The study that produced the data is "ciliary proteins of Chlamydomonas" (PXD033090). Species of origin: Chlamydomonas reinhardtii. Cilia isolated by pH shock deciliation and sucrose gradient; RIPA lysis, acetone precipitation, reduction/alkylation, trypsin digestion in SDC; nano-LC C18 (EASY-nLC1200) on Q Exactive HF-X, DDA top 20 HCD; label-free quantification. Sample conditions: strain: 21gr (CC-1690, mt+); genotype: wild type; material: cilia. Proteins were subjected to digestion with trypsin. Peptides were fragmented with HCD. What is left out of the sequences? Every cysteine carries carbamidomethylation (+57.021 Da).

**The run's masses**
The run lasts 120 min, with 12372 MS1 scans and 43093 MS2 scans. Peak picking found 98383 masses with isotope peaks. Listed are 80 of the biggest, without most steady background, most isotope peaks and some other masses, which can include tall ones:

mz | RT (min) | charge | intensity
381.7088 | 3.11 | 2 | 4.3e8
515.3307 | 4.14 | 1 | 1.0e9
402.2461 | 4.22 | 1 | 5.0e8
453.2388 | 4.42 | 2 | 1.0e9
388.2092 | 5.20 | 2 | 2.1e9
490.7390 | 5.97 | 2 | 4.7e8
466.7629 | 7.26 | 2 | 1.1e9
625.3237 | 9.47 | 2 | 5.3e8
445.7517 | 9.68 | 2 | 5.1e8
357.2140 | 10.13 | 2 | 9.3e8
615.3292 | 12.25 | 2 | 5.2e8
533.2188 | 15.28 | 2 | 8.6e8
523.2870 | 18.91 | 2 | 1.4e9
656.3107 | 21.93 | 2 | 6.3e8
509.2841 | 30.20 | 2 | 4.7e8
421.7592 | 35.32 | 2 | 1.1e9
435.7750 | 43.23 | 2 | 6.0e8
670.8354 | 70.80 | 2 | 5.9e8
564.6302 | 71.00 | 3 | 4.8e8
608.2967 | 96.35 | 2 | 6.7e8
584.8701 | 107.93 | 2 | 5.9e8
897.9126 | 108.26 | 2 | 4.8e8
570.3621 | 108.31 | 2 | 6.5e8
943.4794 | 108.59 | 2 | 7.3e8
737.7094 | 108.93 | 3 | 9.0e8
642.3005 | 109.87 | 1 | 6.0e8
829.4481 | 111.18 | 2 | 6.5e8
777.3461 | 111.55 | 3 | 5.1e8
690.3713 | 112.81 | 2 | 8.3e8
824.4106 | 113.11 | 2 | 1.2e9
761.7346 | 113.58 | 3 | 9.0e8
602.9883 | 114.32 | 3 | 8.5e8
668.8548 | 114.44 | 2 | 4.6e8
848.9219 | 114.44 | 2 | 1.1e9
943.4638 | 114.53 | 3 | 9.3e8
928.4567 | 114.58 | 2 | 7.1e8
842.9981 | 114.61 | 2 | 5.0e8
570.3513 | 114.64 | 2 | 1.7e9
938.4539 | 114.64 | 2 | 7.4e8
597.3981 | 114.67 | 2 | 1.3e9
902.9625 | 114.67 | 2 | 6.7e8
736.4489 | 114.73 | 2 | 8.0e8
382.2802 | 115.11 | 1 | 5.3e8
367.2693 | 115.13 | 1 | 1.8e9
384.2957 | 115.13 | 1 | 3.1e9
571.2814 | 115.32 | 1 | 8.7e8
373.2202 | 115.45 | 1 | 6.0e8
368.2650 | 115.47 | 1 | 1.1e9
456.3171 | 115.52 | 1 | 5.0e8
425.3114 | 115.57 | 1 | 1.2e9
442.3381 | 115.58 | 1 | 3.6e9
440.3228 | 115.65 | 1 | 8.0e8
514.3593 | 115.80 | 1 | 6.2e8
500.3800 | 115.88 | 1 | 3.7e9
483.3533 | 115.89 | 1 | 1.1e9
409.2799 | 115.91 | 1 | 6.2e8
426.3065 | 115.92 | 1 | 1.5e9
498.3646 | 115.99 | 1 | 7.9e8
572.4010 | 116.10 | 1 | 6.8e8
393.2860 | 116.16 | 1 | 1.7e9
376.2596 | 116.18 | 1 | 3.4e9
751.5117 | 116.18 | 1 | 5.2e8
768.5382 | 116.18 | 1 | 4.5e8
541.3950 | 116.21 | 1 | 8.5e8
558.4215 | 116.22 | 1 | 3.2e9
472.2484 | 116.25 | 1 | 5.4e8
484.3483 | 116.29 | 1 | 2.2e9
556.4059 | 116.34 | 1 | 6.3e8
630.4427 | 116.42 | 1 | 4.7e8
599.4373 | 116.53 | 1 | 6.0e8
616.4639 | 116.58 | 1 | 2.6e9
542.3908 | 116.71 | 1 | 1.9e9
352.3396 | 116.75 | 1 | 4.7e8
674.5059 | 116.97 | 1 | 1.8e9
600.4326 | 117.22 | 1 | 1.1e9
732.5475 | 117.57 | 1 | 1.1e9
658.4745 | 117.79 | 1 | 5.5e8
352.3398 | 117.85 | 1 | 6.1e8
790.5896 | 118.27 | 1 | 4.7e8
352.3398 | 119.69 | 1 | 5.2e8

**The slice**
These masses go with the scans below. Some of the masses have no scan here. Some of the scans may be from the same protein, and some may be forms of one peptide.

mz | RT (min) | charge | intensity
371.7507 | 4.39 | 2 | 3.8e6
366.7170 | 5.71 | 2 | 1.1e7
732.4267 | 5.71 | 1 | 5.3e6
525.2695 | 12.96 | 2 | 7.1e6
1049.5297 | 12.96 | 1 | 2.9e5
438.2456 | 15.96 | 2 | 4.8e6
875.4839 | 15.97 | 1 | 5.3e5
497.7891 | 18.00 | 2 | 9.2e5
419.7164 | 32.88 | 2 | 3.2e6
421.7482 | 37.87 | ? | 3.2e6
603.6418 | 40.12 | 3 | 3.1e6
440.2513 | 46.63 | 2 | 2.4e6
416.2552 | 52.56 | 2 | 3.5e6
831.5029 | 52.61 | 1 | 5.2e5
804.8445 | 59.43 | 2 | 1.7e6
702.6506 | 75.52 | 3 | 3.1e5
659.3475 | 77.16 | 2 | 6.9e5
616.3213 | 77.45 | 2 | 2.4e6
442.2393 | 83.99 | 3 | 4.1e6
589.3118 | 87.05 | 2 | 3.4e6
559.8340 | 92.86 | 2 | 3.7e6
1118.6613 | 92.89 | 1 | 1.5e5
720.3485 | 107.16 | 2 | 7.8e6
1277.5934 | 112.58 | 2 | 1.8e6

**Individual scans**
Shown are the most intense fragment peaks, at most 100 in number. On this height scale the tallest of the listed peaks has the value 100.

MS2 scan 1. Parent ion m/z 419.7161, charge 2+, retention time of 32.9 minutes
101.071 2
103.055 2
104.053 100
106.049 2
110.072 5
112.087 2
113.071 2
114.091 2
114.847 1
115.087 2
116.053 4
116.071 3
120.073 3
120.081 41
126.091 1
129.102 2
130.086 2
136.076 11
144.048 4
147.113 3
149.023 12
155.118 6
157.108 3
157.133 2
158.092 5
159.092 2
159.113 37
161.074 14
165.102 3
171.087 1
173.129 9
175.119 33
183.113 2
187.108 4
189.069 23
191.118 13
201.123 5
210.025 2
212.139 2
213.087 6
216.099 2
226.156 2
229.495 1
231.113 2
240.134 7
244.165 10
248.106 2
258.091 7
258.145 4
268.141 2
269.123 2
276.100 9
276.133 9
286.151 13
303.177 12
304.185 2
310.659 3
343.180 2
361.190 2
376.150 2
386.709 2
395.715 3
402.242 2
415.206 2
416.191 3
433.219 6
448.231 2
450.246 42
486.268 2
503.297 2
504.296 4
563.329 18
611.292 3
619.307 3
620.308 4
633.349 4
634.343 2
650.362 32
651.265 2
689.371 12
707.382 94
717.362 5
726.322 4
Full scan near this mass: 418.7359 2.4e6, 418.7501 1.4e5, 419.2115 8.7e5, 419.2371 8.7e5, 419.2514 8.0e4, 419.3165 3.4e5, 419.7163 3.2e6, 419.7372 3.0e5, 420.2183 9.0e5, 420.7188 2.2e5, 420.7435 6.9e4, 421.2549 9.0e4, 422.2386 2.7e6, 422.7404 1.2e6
Peaks accounted for:
* 175.119 = y1
* 303.177 = y2
* 450.246 = y3
* 563.329 = y4
* 650.362 = y5
* 707.382 = y6
* 189.069 = b2
* 276.100 = b3
* 157.108 = y1-H2O
* 158.092 = y1-NH3
* 286.151 = y2-NH3
* 433.219 = y3-NH3
* 689.371 = y6-H2O
* 258.091 = b3-H2O
* 161.074 = a2
* 248.106 = a3
* 173.129 = internal SL-CO
* 183.113 = internal SL-H2O
* 201.123 = internal SL
* 240.134 = internal GSL-H2O
* 258.145 = internal GSL
* 276.133 = internal FQ
* 101.071 = imm(Q)
* 104.053 = imm(M)
* 112.087 = imm(R-NH3)
* 120.081 = imm(F)
Ranking:
- MGSLFQR, 99%
Source protein: Dynein-1-alpha heavy chain, flagellar inner arm I1 complex (DHC1, Q9SMH3)

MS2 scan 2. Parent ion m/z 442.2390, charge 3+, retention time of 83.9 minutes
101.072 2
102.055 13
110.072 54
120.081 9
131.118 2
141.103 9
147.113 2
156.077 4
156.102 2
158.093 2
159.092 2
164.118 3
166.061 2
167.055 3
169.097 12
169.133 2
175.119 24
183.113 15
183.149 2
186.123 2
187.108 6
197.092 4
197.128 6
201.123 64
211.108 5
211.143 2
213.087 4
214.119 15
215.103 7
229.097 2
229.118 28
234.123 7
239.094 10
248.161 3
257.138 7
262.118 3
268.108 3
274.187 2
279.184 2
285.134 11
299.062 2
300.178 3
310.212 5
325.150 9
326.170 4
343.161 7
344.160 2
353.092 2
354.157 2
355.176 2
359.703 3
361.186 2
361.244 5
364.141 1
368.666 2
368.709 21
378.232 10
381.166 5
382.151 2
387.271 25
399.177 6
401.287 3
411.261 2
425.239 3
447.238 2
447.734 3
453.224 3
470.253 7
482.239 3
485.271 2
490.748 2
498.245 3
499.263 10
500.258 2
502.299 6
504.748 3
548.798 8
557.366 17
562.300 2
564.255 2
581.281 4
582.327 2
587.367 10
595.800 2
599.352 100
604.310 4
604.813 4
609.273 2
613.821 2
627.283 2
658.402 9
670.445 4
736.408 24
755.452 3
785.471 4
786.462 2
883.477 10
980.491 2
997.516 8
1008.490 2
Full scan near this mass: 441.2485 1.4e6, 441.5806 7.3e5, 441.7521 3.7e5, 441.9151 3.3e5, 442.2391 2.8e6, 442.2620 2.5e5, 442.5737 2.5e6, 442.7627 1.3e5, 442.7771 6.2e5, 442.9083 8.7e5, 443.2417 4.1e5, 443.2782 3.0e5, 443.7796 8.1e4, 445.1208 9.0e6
Peaks accounted for:
* 175.119 = y1
* 274.187 = y2
* 387.271 = y3
* 502.299 = y4
* 599.352 = y5
* 300.178 = y5 2+
* 736.408 = y6
* 368.709 = y6 2+
* 883.477 = y7
* 997.516 = y8
* 499.263 = y8 2+
* 548.798 = y9 2+
* 229.118 = b2
* 158.093 = y1-NH3
* 485.271 = y4-NH3
* 582.327 = y5-NH3
* 359.703 = y6-H2O 2+
* 980.491 = y8-NH3
* 490.748 = y8-NH3 2+
* 604.310 = y10-H2O 2+
* 211.108 = b2-H2O
* 201.123 = a2
* 186.123 = internal VN-CO
* 213.087 = internal PD
* 214.119 = internal VN
* 234.123 = internal NF-CO
* 257.138 = internal FH-CO
* 262.118 = internal NF
* 285.134 = internal FH
* 325.150 = internal EVN-H2O
* 326.170 = internal PDL
* 343.161 = internal EVN
* 361.186 = internal VNF
* 399.177 = internal NFH
* 498.245 = internal VNFH
* 102.055 = imm(E)
* 110.072 = imm(H)
* 120.081 = imm(F)
* 604.813 = y10-H2O 2+ iso1
Ranking:
- VEVNFHPDLVR, 99%
Source protein: Dynein-1-alpha heavy chain, flagellar inner arm I1 complex (DHC1, Q9SMH3)
Probably co-isolated: VDIPVLTK (2+), giving y1 147.113, b2 215.103, y2 248.161, y3 361.244, b4 425.239, y5 557.366, y6 670.445, y7 785.471

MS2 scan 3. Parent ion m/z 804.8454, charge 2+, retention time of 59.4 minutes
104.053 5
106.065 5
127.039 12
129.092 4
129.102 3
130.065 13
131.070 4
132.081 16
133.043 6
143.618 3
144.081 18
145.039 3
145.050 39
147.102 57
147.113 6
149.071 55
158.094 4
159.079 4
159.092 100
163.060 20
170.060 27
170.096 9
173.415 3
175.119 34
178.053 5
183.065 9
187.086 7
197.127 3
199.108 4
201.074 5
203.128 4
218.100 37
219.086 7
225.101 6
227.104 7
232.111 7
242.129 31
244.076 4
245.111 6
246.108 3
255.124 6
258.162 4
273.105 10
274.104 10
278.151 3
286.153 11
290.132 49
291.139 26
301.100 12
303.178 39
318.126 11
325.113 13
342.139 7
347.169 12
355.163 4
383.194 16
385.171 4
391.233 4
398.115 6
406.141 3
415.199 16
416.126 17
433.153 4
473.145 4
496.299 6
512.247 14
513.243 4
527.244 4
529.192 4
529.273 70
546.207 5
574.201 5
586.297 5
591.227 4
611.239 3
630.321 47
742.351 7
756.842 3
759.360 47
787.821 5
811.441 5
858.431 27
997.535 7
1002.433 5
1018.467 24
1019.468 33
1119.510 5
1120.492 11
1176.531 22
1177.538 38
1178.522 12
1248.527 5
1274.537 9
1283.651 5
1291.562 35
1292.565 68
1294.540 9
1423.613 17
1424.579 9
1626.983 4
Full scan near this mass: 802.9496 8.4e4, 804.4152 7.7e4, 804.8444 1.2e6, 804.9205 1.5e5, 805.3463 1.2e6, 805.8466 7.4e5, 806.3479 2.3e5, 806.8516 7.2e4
Peaks accounted for:
* 175.119 = y1
* 303.178 = y2
* 529.273 = y4
* 630.321 = y5
* 759.360 = y6
* 858.431 = y7
* 1018.467 = y8
* 1119.510 = y9
* 1176.531 = y10
* 1291.562 = y11
* 318.126 = b2
* 433.153 = b3
* 591.227 = b5
* 158.094 = y1-NH3
* 286.153 = y2-NH3
* 512.247 = y4-NH3
* 1274.537 = y11-NH3
* 290.132 = a2
* 274.104 = internal DGT
* 355.163 = internal PEQ
* 104.053 = imm(M)
* 133.043 = imm(C(cam))
* 159.092 = imm(W)
Ranking:
- WMDGTCVETPEQR, 99%
Source protein: Dynein-1-alpha heavy chain, flagellar inner arm I1 complex (DHC1, Q9SMH3)

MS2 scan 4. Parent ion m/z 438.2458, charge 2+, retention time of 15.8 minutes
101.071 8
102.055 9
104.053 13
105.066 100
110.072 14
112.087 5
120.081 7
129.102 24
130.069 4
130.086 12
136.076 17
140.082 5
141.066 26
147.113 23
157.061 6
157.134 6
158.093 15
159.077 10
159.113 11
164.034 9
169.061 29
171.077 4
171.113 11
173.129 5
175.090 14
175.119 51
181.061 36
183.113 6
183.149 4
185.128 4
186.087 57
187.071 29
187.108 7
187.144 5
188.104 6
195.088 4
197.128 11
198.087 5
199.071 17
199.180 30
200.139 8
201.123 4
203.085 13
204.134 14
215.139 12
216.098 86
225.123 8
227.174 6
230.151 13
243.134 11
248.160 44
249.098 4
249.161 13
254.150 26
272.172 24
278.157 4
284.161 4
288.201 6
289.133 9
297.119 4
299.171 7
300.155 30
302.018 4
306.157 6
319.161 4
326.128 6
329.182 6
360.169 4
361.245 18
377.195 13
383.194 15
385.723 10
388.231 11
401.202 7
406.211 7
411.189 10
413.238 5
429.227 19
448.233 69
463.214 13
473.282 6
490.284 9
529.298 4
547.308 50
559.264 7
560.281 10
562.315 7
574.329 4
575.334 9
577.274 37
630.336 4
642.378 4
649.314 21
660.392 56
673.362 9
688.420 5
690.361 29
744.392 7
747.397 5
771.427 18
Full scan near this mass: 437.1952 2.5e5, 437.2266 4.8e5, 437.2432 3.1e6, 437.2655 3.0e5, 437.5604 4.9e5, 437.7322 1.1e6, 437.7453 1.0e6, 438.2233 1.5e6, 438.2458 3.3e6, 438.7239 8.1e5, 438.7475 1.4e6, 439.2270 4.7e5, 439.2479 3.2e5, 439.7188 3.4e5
Peaks accounted for:
* 147.113 = y1
* 248.160 = y2
* 361.245 = y3
* 490.284 = y4
* 547.308 = y5
* 660.392 = y6
* 216.098 = b2
* 329.182 = b3
* 129.102 = y1-H2O
* 130.086 = y1-NH3
* 230.151 = y2-H2O
* 529.298 = y5-H2O
* 642.378 = y6-H2O
* 771.427 = y7-NH3
* 385.723 = y7-H2O 2+
* 198.087 = b2-H2O
* 199.071 = b2-NH3
* 188.104 = a2
* 299.171 = internal QLG
* 300.155 = internal LGE
* 401.202 = internal GELT
* 413.238 = internal LGEL
* 101.071 = imm(Q)
* 102.055 = imm(E)
Ranking:
- SQLGELTK, 99%
Source protein: Dynein-1-alpha heavy chain, flagellar inner arm I1 complex (DHC1, Q9SMH3)

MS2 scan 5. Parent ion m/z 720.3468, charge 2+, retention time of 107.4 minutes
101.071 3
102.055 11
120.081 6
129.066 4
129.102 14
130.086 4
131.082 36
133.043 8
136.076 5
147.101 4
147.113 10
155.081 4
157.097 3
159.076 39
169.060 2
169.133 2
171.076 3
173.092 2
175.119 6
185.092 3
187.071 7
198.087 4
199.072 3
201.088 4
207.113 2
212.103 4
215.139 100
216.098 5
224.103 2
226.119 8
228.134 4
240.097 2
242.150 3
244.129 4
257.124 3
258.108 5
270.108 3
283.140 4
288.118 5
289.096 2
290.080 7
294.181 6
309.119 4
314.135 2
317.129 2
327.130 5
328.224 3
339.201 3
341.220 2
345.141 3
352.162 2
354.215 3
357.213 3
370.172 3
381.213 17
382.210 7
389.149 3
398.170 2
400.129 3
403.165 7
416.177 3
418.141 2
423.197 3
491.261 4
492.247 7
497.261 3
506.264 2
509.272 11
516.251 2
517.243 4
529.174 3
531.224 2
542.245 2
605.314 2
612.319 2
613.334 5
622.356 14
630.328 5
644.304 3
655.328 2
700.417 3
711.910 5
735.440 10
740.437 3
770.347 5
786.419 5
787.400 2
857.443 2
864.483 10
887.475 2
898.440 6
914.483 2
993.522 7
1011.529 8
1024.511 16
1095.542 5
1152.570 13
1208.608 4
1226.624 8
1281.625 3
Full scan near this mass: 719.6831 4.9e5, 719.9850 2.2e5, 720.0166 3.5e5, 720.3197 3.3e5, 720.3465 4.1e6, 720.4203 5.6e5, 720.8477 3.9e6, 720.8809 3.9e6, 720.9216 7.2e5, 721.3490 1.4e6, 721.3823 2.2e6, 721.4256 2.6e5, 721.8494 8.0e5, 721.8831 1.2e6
Peaks accounted for:
* 147.113 = y1
* 294.181 = y2
* 381.213 = y3
* 509.272 = y4
* 622.356 = y5
* 735.440 = y6
* 864.483 = y7
* 1024.511 = y8
* 1095.542 = y9
* 1152.570 = y10
* 1281.625 = y11
* 159.076 = b2
* 288.118 = b3
* 345.141 = b4
* 416.177 = b5
* 129.102 = y1-H2O
* 130.086 = y1-NH3
* 491.261 = y4-H2O
* 492.247 = y4-NH3
* 270.108 = b3-H2O
* 327.130 = b4-H2O
* 398.170 = b5-H2O
* 131.082 = a2
* 240.097 = internal AEG-H2O
* 258.108 = internal AEG
* 289.096 = internal GAC
* 403.165 = internal CEL
* 418.141 = internal EGAC
* 516.251 = internal CELL
* 101.071 = imm(Q)
* 102.055 = imm(E)
* 120.081 = imm(F)
* 133.043 = imm(C(cam))
Ranking:
- SAEGACELLQSFK, 99%
Source protein: Dynein-1-alpha heavy chain, flagellar inner arm I1 complex (DHC1, Q9SMH3)
Probably co-isolated: AGSPGAGVCIDKLPV (2+), giving b2 129.066, y2 215.139, b3 216.098, y3 328.224, b5 370.172, b13 1226.624

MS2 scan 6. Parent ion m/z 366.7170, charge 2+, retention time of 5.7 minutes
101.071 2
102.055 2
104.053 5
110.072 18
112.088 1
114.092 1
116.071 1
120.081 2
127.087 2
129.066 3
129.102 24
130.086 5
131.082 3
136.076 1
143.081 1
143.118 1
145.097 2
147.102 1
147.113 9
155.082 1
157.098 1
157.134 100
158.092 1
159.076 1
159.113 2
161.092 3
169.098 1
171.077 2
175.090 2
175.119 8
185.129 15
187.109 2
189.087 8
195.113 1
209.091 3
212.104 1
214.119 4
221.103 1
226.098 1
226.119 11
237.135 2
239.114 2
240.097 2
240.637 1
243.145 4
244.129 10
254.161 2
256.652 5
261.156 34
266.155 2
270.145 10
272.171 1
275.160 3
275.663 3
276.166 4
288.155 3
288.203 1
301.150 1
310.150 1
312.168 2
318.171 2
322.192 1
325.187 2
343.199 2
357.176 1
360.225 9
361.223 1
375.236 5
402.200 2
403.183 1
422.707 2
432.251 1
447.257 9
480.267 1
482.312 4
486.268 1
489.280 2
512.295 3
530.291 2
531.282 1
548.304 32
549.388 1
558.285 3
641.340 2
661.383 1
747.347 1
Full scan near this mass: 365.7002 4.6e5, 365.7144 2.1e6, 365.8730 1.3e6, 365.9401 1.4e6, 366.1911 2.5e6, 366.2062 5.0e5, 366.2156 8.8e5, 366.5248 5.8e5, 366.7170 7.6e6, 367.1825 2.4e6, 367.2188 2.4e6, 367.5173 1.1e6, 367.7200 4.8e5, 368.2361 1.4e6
Peaks accounted for:
* 147.113 = y1
* 261.156 = y2
* 360.225 = y3
* 447.257 = y4
* 548.304 = y5
* 661.383 = y6
* 185.129 = b2
* 129.102 = y1-H2O
* 130.086 = y1-NH3
* 243.145 = y2-H2O
* 244.129 = y2-NH3
* 343.199 = y3-NH3
* 530.291 = y5-H2O
* 531.282 = y5-NH3
* 322.192 = y6-H2O 2+
* 157.134 = a2
* 159.113 = internal SV-CO
* 161.092 = internal TS-CO
* 169.098 = internal SV-H2O
* 171.077 = internal TS-H2O
* 187.109 = internal SV
* 189.087 = internal TS
* 214.119 = internal VN
* 270.145 = internal TSV-H2O
* 288.155 = internal TSV
* 301.150 = internal SVN
* 402.200 = internal TSVN
Ranking:
- AITSVNK, 99%
Source protein: Dynein-1-alpha heavy chain, flagellar inner arm I1 complex (DHC1, Q9SMH3)

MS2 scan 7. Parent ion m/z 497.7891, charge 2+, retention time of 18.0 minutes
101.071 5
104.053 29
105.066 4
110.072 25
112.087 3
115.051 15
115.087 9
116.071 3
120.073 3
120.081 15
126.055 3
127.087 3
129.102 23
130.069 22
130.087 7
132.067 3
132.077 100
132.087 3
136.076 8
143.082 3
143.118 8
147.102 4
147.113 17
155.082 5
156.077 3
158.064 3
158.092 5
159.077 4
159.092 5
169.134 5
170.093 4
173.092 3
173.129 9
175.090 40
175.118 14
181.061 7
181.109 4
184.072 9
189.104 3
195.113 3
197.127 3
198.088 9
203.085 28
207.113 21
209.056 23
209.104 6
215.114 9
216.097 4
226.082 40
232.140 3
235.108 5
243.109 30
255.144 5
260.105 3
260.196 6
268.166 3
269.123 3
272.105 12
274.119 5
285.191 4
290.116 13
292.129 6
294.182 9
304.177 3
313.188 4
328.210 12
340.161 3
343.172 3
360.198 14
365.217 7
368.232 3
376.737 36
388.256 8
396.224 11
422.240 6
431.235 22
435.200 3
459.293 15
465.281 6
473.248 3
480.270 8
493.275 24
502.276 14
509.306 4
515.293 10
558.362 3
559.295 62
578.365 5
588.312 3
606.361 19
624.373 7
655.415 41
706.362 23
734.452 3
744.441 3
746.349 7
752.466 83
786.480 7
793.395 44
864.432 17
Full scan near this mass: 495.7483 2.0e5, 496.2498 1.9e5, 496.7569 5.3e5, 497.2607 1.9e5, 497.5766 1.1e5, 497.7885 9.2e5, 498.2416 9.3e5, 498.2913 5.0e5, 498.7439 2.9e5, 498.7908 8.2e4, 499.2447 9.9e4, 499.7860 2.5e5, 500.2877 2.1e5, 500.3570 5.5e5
Peaks accounted for:
* 147.113 = y1
* 260.196 = y2
* 388.256 = y4
* 459.293 = y5
* 558.362 = y6
* 655.415 = y7
* 328.210 = y7 2+
* 752.466 = y8
* 376.737 = y8 2+
* 243.109 = b2
* 340.161 = b3
* 129.102 = y1-H2O
* 130.087 = y1-NH3
* 226.082 = b2-NH3
* 215.114 = a2
* 268.166 = internal PVA
* 294.182 = internal PPV
* 313.188 = internal AGAI
* 365.217 = internal PPVA
* 396.224 = internal PVAGA
* 422.240 = internal QPPV
* 493.275 = internal PPVAGA
* 509.306 = internal PVAGAI
* 101.071 = imm(Q)
Ranking:
- NQPPVAGAIK, 99%
Source protein: Dynein-1-alpha heavy chain, flagellar inner arm I1 complex (DHC1, Q9SMH3)
Probably co-isolated: MASFGAAGAGR (2+), giving y1 175.118, b2 203.085, y2 232.140, b3 290.116, y4 360.198, y5 431.235, y6 502.276, y7 559.295, y8 706.362, y9 793.395, y10 864.432

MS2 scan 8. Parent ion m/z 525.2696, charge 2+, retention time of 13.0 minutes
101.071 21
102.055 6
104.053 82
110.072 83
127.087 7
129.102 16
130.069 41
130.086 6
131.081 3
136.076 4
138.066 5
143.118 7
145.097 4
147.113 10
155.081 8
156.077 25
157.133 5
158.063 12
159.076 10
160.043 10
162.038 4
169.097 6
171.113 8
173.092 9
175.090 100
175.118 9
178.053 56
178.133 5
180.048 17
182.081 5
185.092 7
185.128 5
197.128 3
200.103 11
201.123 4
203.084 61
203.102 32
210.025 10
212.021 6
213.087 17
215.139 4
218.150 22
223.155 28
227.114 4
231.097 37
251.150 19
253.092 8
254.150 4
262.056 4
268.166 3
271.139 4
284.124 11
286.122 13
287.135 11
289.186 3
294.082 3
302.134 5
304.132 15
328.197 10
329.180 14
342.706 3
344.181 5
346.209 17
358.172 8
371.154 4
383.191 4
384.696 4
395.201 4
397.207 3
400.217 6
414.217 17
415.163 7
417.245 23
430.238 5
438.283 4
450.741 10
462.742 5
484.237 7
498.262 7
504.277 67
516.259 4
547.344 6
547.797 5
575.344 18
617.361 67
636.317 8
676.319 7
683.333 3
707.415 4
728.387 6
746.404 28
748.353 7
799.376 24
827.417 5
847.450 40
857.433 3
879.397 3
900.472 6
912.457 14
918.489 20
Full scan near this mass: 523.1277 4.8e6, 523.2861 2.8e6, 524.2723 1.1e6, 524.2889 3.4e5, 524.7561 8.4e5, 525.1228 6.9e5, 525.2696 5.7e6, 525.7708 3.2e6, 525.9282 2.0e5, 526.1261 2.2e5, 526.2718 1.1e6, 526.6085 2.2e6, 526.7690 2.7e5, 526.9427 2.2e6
Peaks accounted for:
* 147.113 = y1
* 218.150 = y2
* 346.209 = y3
* 417.245 = y4
* 504.277 = y5
* 617.361 = y6
* 746.404 = y7
* 847.450 = y8
* 918.489 = y9
* 203.084 = b2
* 304.132 = b3
* 129.102 = y1-H2O
* 130.086 = y1-NH3
* 201.123 = y2-NH3
* 328.197 = y3-H2O
* 329.180 = y3-NH3
* 400.217 = y4-NH3
* 728.387 = y7-H2O
* 900.472 = y9-H2O
* 450.741 = y9-H2O 2+
* 286.122 = b3-H2O
* 415.163 = b4-H2O
* 175.090 = a2
* 516.259 = parent-H2O 2+
* 131.081 = internal SA-CO
* 145.097 = internal AT-CO
* 155.081 = internal AT-H2O
* 159.076 = internal SA
* 173.092 = internal AT
* 200.103 = internal AQ
* 203.102 = internal TE-CO
* 213.087 = internal TE-H2O
* 231.097 = internal TE
* 271.139 = internal AQA
* 284.124 = internal ATE-H2O
* 287.135 = internal SAQ
* 302.134 = internal ATE
* 344.181 = internal TEI
* 358.172 = internal SAQA
* 101.071 = imm(Q)
* 102.055 = imm(E)
* 104.053 = imm(M)
Ranking:
- MATEISAQAK, 99%
Source protein: Dynein-1-alpha heavy chain, flagellar inner arm I1 complex (DHC1, Q9SMH3)

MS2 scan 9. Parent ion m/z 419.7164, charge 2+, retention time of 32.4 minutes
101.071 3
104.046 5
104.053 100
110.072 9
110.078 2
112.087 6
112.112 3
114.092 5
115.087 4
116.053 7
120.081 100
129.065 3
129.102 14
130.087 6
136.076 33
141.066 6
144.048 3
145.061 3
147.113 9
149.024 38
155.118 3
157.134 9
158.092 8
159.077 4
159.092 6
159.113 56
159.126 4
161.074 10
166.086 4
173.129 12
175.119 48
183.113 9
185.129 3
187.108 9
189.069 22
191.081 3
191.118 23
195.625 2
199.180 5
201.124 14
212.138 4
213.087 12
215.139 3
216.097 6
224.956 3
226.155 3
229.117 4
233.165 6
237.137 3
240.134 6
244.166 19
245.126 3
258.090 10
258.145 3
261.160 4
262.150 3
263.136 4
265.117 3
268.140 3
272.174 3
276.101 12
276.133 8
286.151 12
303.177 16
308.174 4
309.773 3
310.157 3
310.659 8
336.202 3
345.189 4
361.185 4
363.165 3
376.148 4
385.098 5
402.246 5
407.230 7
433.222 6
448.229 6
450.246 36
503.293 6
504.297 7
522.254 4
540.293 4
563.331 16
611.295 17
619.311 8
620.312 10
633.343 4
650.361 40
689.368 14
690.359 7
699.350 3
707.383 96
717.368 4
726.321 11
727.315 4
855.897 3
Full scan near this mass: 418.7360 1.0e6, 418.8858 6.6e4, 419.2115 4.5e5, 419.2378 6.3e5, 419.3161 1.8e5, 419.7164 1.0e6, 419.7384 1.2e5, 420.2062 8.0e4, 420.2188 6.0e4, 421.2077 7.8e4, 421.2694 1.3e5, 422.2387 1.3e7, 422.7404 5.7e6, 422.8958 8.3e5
Same precursor as scan 1. The peaks in common include scan 1's b2, b3, y1, y2, y3, y4, y5 and y6.
Peaks accounted for:
* 175.119 = y1
* 303.177 = y2
* 450.246 = y3
* 563.331 = y4
* 650.361 = y5
* 707.383 = y6
* 189.069 = b2
* 276.101 = b3
* 158.092 = y1-NH3
* 286.151 = y2-NH3
* 433.222 = y3-NH3
* 689.368 = y6-H2O
* 690.359 = y6-NH3
* 345.189 = y6-H2O 2+
* 258.090 = b3-H2O
* 161.074 = a2
* 145.061 = internal GS
* 173.129 = internal SL-CO
* 183.113 = internal SL-H2O
* 201.124 = internal SL
* 233.165 = internal LF-CO
* 240.134 = internal GSL-H2O
* 258.145 = internal GSL
* 261.160 = internal LF
* 276.133 = internal FQ
* 101.071 = imm(Q)
* 104.053 = imm(M)
* 112.087 = imm(R-NH3)
* 120.081 = imm(F)
Ranking:
- MGSLFQR, 99%
Source protein: Dynein-1-alpha heavy chain, flagellar inner arm I1 complex (DHC1, Q9SMH3)

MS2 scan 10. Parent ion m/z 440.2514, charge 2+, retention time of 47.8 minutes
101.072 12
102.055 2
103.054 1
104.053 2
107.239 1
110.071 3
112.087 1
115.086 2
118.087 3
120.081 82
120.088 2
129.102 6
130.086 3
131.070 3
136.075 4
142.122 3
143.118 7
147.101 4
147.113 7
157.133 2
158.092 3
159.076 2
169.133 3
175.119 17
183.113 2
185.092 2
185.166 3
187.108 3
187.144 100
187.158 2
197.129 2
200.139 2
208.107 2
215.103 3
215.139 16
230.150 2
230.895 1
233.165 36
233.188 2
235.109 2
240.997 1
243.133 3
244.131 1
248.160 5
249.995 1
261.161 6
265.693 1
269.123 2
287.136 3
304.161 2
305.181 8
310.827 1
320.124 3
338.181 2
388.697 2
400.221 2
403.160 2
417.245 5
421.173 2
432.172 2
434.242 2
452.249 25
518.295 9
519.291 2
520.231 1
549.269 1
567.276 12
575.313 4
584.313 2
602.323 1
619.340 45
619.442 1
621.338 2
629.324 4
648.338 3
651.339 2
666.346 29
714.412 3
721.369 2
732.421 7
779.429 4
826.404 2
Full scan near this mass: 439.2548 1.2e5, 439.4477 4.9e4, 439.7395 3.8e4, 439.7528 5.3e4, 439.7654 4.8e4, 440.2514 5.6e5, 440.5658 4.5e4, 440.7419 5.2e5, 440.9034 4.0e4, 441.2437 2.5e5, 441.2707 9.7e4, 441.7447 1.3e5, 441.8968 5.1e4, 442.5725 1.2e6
Peaks accounted for:
* 175.119 = y1
* 304.161 = y2
* 417.245 = y3
* 518.295 = y4
* 619.340 = y5
* 732.421 = y6
* 261.161 = b2
* 158.092 = y1-NH3
* 287.136 = y2-NH3
* 400.221 = y3-NH3
* 602.323 = y5-NH3
* 714.412 = y6-H2O
* 233.165 = a2
* 102.055 = imm(E)
* 112.087 = imm(R-NH3)
* 120.081 = imm(F)
Ranking:
- FLTTLER, 99%
Source protein: Dynein-1-alpha heavy chain, flagellar inner arm I1 complex (DHC1, Q9SMH3)

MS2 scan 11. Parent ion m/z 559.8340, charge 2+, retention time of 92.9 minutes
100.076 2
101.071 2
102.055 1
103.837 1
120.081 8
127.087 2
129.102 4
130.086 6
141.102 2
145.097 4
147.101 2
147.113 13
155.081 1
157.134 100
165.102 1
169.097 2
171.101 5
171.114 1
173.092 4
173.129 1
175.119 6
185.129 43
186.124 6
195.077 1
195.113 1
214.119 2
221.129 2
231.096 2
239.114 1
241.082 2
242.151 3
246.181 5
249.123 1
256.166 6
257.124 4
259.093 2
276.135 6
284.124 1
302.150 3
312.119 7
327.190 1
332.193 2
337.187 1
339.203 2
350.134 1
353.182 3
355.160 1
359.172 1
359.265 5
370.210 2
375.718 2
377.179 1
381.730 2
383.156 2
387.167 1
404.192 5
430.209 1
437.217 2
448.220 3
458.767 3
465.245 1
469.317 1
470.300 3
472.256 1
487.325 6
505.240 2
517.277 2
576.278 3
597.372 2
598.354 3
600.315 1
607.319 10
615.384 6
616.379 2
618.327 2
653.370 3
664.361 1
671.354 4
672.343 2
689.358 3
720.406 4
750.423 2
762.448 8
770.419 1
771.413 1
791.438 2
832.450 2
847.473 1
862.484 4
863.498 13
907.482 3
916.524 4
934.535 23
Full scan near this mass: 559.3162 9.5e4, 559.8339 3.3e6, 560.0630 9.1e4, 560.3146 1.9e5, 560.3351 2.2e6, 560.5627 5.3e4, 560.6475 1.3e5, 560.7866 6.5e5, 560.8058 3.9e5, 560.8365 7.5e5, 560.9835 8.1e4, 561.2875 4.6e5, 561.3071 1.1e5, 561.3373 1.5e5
Peaks accounted for:
* 147.113 = y1
* 246.181 = y2
* 359.265 = y3
* 487.325 = y4
* 615.384 = y5
* 762.448 = y6
* 381.730 = y6 2+
* 863.498 = y7
* 934.535 = y8
* 185.129 = b2
* 256.166 = b3
* 129.102 = y1-H2O
* 130.086 = y1-NH3
* 469.317 = y4-H2O
* 470.300 = y4-NH3
* 598.354 = y5-NH3
* 916.524 = y8-H2O
* 458.767 = y8-H2O 2+
* 339.203 = b4-H2O
* 157.134 = a2
* 145.097 = internal AT-CO
* 155.081 = internal AT-H2O
* 173.092 = internal AT
* 221.129 = internal TF-CO
* 242.151 = internal QL
* 249.123 = internal TF
* 257.124 = internal QQ
* 276.135 = internal FQ
* 359.172 = internal TFQ-H2O
* 370.210 = internal QQL
* 377.179 = internal TFQ
* 404.192 = internal FQQ
* 448.220 = internal ATFQ
* 505.240 = internal TFQQ
* 517.277 = internal FQQL
* 101.071 = imm(Q)
* 120.081 = imm(F)
Ranking:
- AIATFQQLVK, 99%
Source protein: Dynein-1-alpha heavy chain, flagellar inner arm I1 complex (DHC1, Q9SMH3)

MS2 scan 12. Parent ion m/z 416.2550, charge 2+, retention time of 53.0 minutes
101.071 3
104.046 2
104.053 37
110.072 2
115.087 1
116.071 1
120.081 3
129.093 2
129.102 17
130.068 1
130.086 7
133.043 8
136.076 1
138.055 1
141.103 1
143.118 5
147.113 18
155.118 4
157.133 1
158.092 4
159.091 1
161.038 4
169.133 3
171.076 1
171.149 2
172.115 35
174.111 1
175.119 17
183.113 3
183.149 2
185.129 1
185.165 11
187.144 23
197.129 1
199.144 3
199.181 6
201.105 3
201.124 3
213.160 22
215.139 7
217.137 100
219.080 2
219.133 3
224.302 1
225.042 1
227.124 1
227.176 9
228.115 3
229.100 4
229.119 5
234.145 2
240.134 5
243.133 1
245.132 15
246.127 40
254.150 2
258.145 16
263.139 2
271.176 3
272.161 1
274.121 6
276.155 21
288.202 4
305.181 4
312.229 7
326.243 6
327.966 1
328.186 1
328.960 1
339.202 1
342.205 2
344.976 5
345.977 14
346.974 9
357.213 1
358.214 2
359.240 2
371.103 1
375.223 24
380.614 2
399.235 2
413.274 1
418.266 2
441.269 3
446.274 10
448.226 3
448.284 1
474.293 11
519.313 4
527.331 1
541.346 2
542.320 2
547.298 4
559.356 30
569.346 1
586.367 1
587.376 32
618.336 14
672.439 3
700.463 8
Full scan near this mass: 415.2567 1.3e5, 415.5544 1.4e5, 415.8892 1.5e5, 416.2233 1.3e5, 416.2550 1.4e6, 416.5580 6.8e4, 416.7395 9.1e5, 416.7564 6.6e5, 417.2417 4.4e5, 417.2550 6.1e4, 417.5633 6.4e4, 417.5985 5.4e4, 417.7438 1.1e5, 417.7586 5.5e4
Peaks accounted for:
* 147.113 = y1
* 276.155 = y2
* 375.223 = y3
* 474.293 = y4
* 587.376 = y5
* 700.463 = y6
* 245.132 = b2
* 358.214 = b3
* 129.102 = y1-H2O
* 130.086 = y1-NH3
* 258.145 = y2-H2O
* 357.213 = y3-H2O
* 227.124 = b2-H2O
* 217.137 = a2
* 312.229 = internal LVV
* 326.243 = internal ILV
* 328.186 = internal VVE
* 441.269 = internal LVVE
* 104.053 = imm(M)
Ranking:
- MILVVEK, 99%
Source protein: Dynein-1-alpha heavy chain, flagellar inner arm I1 complex (DHC1, Q9SMH3)

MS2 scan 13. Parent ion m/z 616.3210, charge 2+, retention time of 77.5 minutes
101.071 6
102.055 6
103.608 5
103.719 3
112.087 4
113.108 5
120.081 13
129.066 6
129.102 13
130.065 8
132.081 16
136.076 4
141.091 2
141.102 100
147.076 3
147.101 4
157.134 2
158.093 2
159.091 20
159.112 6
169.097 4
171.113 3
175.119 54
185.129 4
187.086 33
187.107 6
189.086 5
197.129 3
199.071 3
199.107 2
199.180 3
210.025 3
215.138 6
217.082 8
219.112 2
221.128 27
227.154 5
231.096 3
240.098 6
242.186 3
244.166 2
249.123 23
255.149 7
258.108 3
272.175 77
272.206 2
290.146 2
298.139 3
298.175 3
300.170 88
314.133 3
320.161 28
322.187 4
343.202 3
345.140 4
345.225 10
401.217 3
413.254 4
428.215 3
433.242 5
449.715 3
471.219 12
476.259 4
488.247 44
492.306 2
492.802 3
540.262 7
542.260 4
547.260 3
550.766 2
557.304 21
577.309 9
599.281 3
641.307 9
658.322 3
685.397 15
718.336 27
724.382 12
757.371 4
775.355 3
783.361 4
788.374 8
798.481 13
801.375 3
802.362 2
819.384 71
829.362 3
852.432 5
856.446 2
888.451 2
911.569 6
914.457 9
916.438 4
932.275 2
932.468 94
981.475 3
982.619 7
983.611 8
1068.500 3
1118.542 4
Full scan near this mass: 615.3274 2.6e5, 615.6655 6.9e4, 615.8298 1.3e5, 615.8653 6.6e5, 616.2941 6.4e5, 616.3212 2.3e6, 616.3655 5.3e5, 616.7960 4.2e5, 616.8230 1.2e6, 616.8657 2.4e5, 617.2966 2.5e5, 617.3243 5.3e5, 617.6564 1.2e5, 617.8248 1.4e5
Peaks accounted for:
* 175.119 = y1
* 290.146 = y2
* 488.247 = y4
* 718.336 = y6
* 819.384 = y7
* 932.468 = y8
* 1118.542 = y9
* 300.170 = b2
* 413.254 = b3
* 158.093 = y1-NH3
* 471.219 = y4-NH3
* 599.281 = y5-H2O
* 801.375 = y7-H2O
* 802.362 = y7-NH3
* 914.457 = y8-H2O
* 550.766 = y9-H2O 2+
* 272.175 = a2
* 171.113 = internal PT-CO
* 189.086 = internal TD-CO
* 197.129 = internal LT-H2O
* 199.071 = internal TD-H2O
* 199.107 = internal PT
* 215.138 = internal LT
* 217.082 = internal TD
* 231.096 = internal TE
* 314.133 = internal PTD
* 401.217 = internal WLT
* 102.055 = imm(E)
* 112.087 = imm(R-NH3)
* 159.091 = imm(W)
Ranking:
- LWLTTEPTDR, 99%
Source protein: a variant or close relative of Dynein-1-alpha heavy chain, flagellar inner arm I1 complex (DHC1, Q9SMH3)
Probably co-isolated: TFALIKPDAVR (2+), giving b2 249.123, b3 320.161, y3 345.225, b4 433.242, y5 557.304, y6 685.397, y7 798.481, y8 911.569

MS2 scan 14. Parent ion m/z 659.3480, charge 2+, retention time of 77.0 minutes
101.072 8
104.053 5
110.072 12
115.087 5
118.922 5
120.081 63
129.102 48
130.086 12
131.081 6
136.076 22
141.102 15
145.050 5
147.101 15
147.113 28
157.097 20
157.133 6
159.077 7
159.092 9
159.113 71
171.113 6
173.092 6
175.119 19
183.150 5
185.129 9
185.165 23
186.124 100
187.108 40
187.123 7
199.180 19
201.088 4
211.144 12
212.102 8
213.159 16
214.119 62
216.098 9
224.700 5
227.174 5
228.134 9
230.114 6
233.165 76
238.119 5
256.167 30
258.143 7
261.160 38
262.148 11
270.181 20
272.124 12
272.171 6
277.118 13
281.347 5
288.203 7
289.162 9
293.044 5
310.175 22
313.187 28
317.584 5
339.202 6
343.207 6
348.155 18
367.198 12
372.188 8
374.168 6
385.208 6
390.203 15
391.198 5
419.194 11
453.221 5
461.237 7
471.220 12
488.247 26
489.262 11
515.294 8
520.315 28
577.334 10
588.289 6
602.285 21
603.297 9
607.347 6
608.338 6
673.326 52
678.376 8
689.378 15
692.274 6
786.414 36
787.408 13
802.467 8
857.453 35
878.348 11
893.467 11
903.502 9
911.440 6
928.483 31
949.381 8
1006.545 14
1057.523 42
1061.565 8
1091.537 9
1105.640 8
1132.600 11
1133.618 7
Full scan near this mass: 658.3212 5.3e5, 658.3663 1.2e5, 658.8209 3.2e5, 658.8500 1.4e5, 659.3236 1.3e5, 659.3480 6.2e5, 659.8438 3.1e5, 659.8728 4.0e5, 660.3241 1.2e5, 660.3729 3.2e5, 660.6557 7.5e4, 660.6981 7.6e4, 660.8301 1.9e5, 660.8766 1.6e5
Peaks accounted for:
* 175.119 = y1
* 262.148 = y2
* 391.198 = y3
* 488.247 = y4
* 602.285 = y5
* 673.326 = y6
* 786.414 = y7
* 857.453 = y8
* 928.483 = y9
* 1057.523 = y10
* 261.160 = b2
* 390.203 = b3
* 461.237 = b4
* 374.168 = y3-NH3
* 471.220 = y4-NH3
* 911.440 = y9-NH3
* 372.188 = b3-H2O
* 233.165 = a2
* 256.167 = internal AAI
* 272.124 = internal EAA
* 348.155 = internal FEA
* 385.208 = internal EAAI
* 419.194 = internal FEAA
* 120.081 = imm(F)
Ranking:
- LFEAAIANPESR, 99%
Source protein: Dynein-1-alpha heavy chain, flagellar inner arm I1 complex (DHC1, Q9SMH3)

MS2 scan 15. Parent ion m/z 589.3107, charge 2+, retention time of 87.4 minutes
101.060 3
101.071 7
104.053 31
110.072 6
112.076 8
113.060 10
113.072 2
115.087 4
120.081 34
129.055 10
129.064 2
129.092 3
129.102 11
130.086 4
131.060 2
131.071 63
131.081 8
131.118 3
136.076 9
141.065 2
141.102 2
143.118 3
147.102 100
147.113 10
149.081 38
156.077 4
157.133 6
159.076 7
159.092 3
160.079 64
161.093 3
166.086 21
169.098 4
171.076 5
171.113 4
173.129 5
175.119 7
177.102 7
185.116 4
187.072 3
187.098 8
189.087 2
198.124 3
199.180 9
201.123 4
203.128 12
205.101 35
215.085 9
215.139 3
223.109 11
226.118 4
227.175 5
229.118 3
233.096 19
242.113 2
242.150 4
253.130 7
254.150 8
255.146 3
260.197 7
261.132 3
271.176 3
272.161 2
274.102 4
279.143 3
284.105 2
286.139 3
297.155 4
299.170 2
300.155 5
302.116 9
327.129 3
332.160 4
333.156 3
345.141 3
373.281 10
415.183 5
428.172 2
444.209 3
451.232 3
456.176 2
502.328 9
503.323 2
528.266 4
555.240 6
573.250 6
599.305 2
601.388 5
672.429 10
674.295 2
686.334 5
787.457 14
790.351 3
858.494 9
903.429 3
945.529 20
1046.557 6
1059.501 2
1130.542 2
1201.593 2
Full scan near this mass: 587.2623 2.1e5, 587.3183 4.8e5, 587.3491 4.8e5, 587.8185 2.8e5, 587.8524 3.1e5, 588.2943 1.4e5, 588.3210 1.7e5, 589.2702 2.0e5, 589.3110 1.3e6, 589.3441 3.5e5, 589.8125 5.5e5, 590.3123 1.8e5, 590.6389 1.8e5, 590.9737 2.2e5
Peaks accounted for:
* 147.113 = y1
* 260.197 = y2
* 373.281 = y3
* 502.328 = y4
* 601.388 = y5
* 672.429 = y6
* 787.457 = y7
* 858.494 = y8
* 945.529 = y9
* 233.096 = b2
* 129.102 = y1-H2O
* 130.086 = y1-NH3
* 215.085 = b2-H2O
* 302.116 = b3-H2O
* 205.101 = a2
* 274.102 = internal SAD
* 286.139 = internal DAV
* 300.155 = internal AVE
* 345.141 = internal SADA
* 415.183 = internal DAVE
* 104.053 = imm(M)
Ranking:
- MTSADAVELLK, 99%
Source protein: Dynein-1-alpha heavy chain, flagellar inner arm I1 complex (DHC1, Q9SMH3)

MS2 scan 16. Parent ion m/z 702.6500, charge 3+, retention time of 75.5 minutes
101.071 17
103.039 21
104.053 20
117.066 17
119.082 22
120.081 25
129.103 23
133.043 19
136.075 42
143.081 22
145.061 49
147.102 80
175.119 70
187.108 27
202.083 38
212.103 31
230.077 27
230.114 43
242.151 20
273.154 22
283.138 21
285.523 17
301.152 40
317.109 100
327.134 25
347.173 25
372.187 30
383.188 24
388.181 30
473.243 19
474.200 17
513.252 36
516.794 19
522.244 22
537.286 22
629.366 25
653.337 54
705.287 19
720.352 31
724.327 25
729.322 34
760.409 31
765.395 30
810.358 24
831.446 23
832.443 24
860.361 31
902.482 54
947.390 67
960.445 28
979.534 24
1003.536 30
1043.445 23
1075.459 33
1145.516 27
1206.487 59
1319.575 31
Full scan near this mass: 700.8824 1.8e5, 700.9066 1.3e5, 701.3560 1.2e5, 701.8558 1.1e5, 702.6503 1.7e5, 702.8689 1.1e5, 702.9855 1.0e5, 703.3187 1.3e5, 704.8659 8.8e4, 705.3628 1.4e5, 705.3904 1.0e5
Peaks accounted for:
* 175.119 = y1
* 513.252 = y4
* 729.322 = y6
* 860.361 = y7
* 947.390 = y8
* 474.200 = y8 2+
* 1075.459 = y9
* 1206.487 = y10
* 1319.575 = y11
* 810.358 = y15 2+
* 145.061 = b2
* 202.083 = b3
* 317.109 = b4
* 117.066 = a2
* 230.077 = internal GGD
* 101.071 = imm(Q)
* 104.053 = imm(M)
Ranking:
- SGGDVASGGVLMQSMTDNSHR, 99%
Source protein: Dynein-1-alpha heavy chain, flagellar inner arm I1 complex (DHC1, Q9SMH3)

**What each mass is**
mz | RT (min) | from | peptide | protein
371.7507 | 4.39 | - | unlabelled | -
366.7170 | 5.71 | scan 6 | AITSVNK | DHC1
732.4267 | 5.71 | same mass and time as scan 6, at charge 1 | AITSVNK | DHC1
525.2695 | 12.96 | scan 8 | MATEISAQAK | DHC1
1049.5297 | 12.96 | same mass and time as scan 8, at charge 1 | MATEISAQAK | DHC1
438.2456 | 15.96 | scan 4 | SQLGELTK | DHC1
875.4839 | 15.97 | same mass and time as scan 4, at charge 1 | SQLGELTK | DHC1
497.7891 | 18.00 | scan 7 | NQPPVAGAIK | DHC1
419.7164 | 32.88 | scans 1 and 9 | MGSLFQR | DHC1
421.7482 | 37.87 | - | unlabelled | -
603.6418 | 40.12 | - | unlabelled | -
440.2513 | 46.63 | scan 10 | FLTTLER | DHC1
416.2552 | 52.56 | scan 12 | MILVVEK | DHC1
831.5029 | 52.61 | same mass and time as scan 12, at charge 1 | MILVVEK | DHC1
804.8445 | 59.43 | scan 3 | WMDGTCVETPEQR | DHC1
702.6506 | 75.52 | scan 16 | SGGDVASGGVLMQSMTDNSHR | DHC1
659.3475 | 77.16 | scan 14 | LFEAAIANPESR | DHC1
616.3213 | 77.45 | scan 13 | LWLTTEPTDR | a variant or close relative of DHC1
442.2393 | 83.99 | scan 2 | VEVNFHPDLVR | DHC1
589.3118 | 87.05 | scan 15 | MTSADAVELLK | DHC1
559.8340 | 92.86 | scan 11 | AIATFQQLVK | DHC1
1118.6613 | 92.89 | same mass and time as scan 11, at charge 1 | AIATFQQLVK | DHC1
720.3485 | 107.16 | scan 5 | SAEGACELLQSFK | DHC1
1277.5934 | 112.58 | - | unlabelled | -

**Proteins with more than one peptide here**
- Scans 1, 2, 3, 4, 5, 6, 7, 8, 9, 10, 11, 12, 13, 14, 15 and 16: 15 peptides of Dynein-1-alpha heavy chain, flagellar inner arm I1 complex (DHC1, Q9SMH3) or of its close relatives.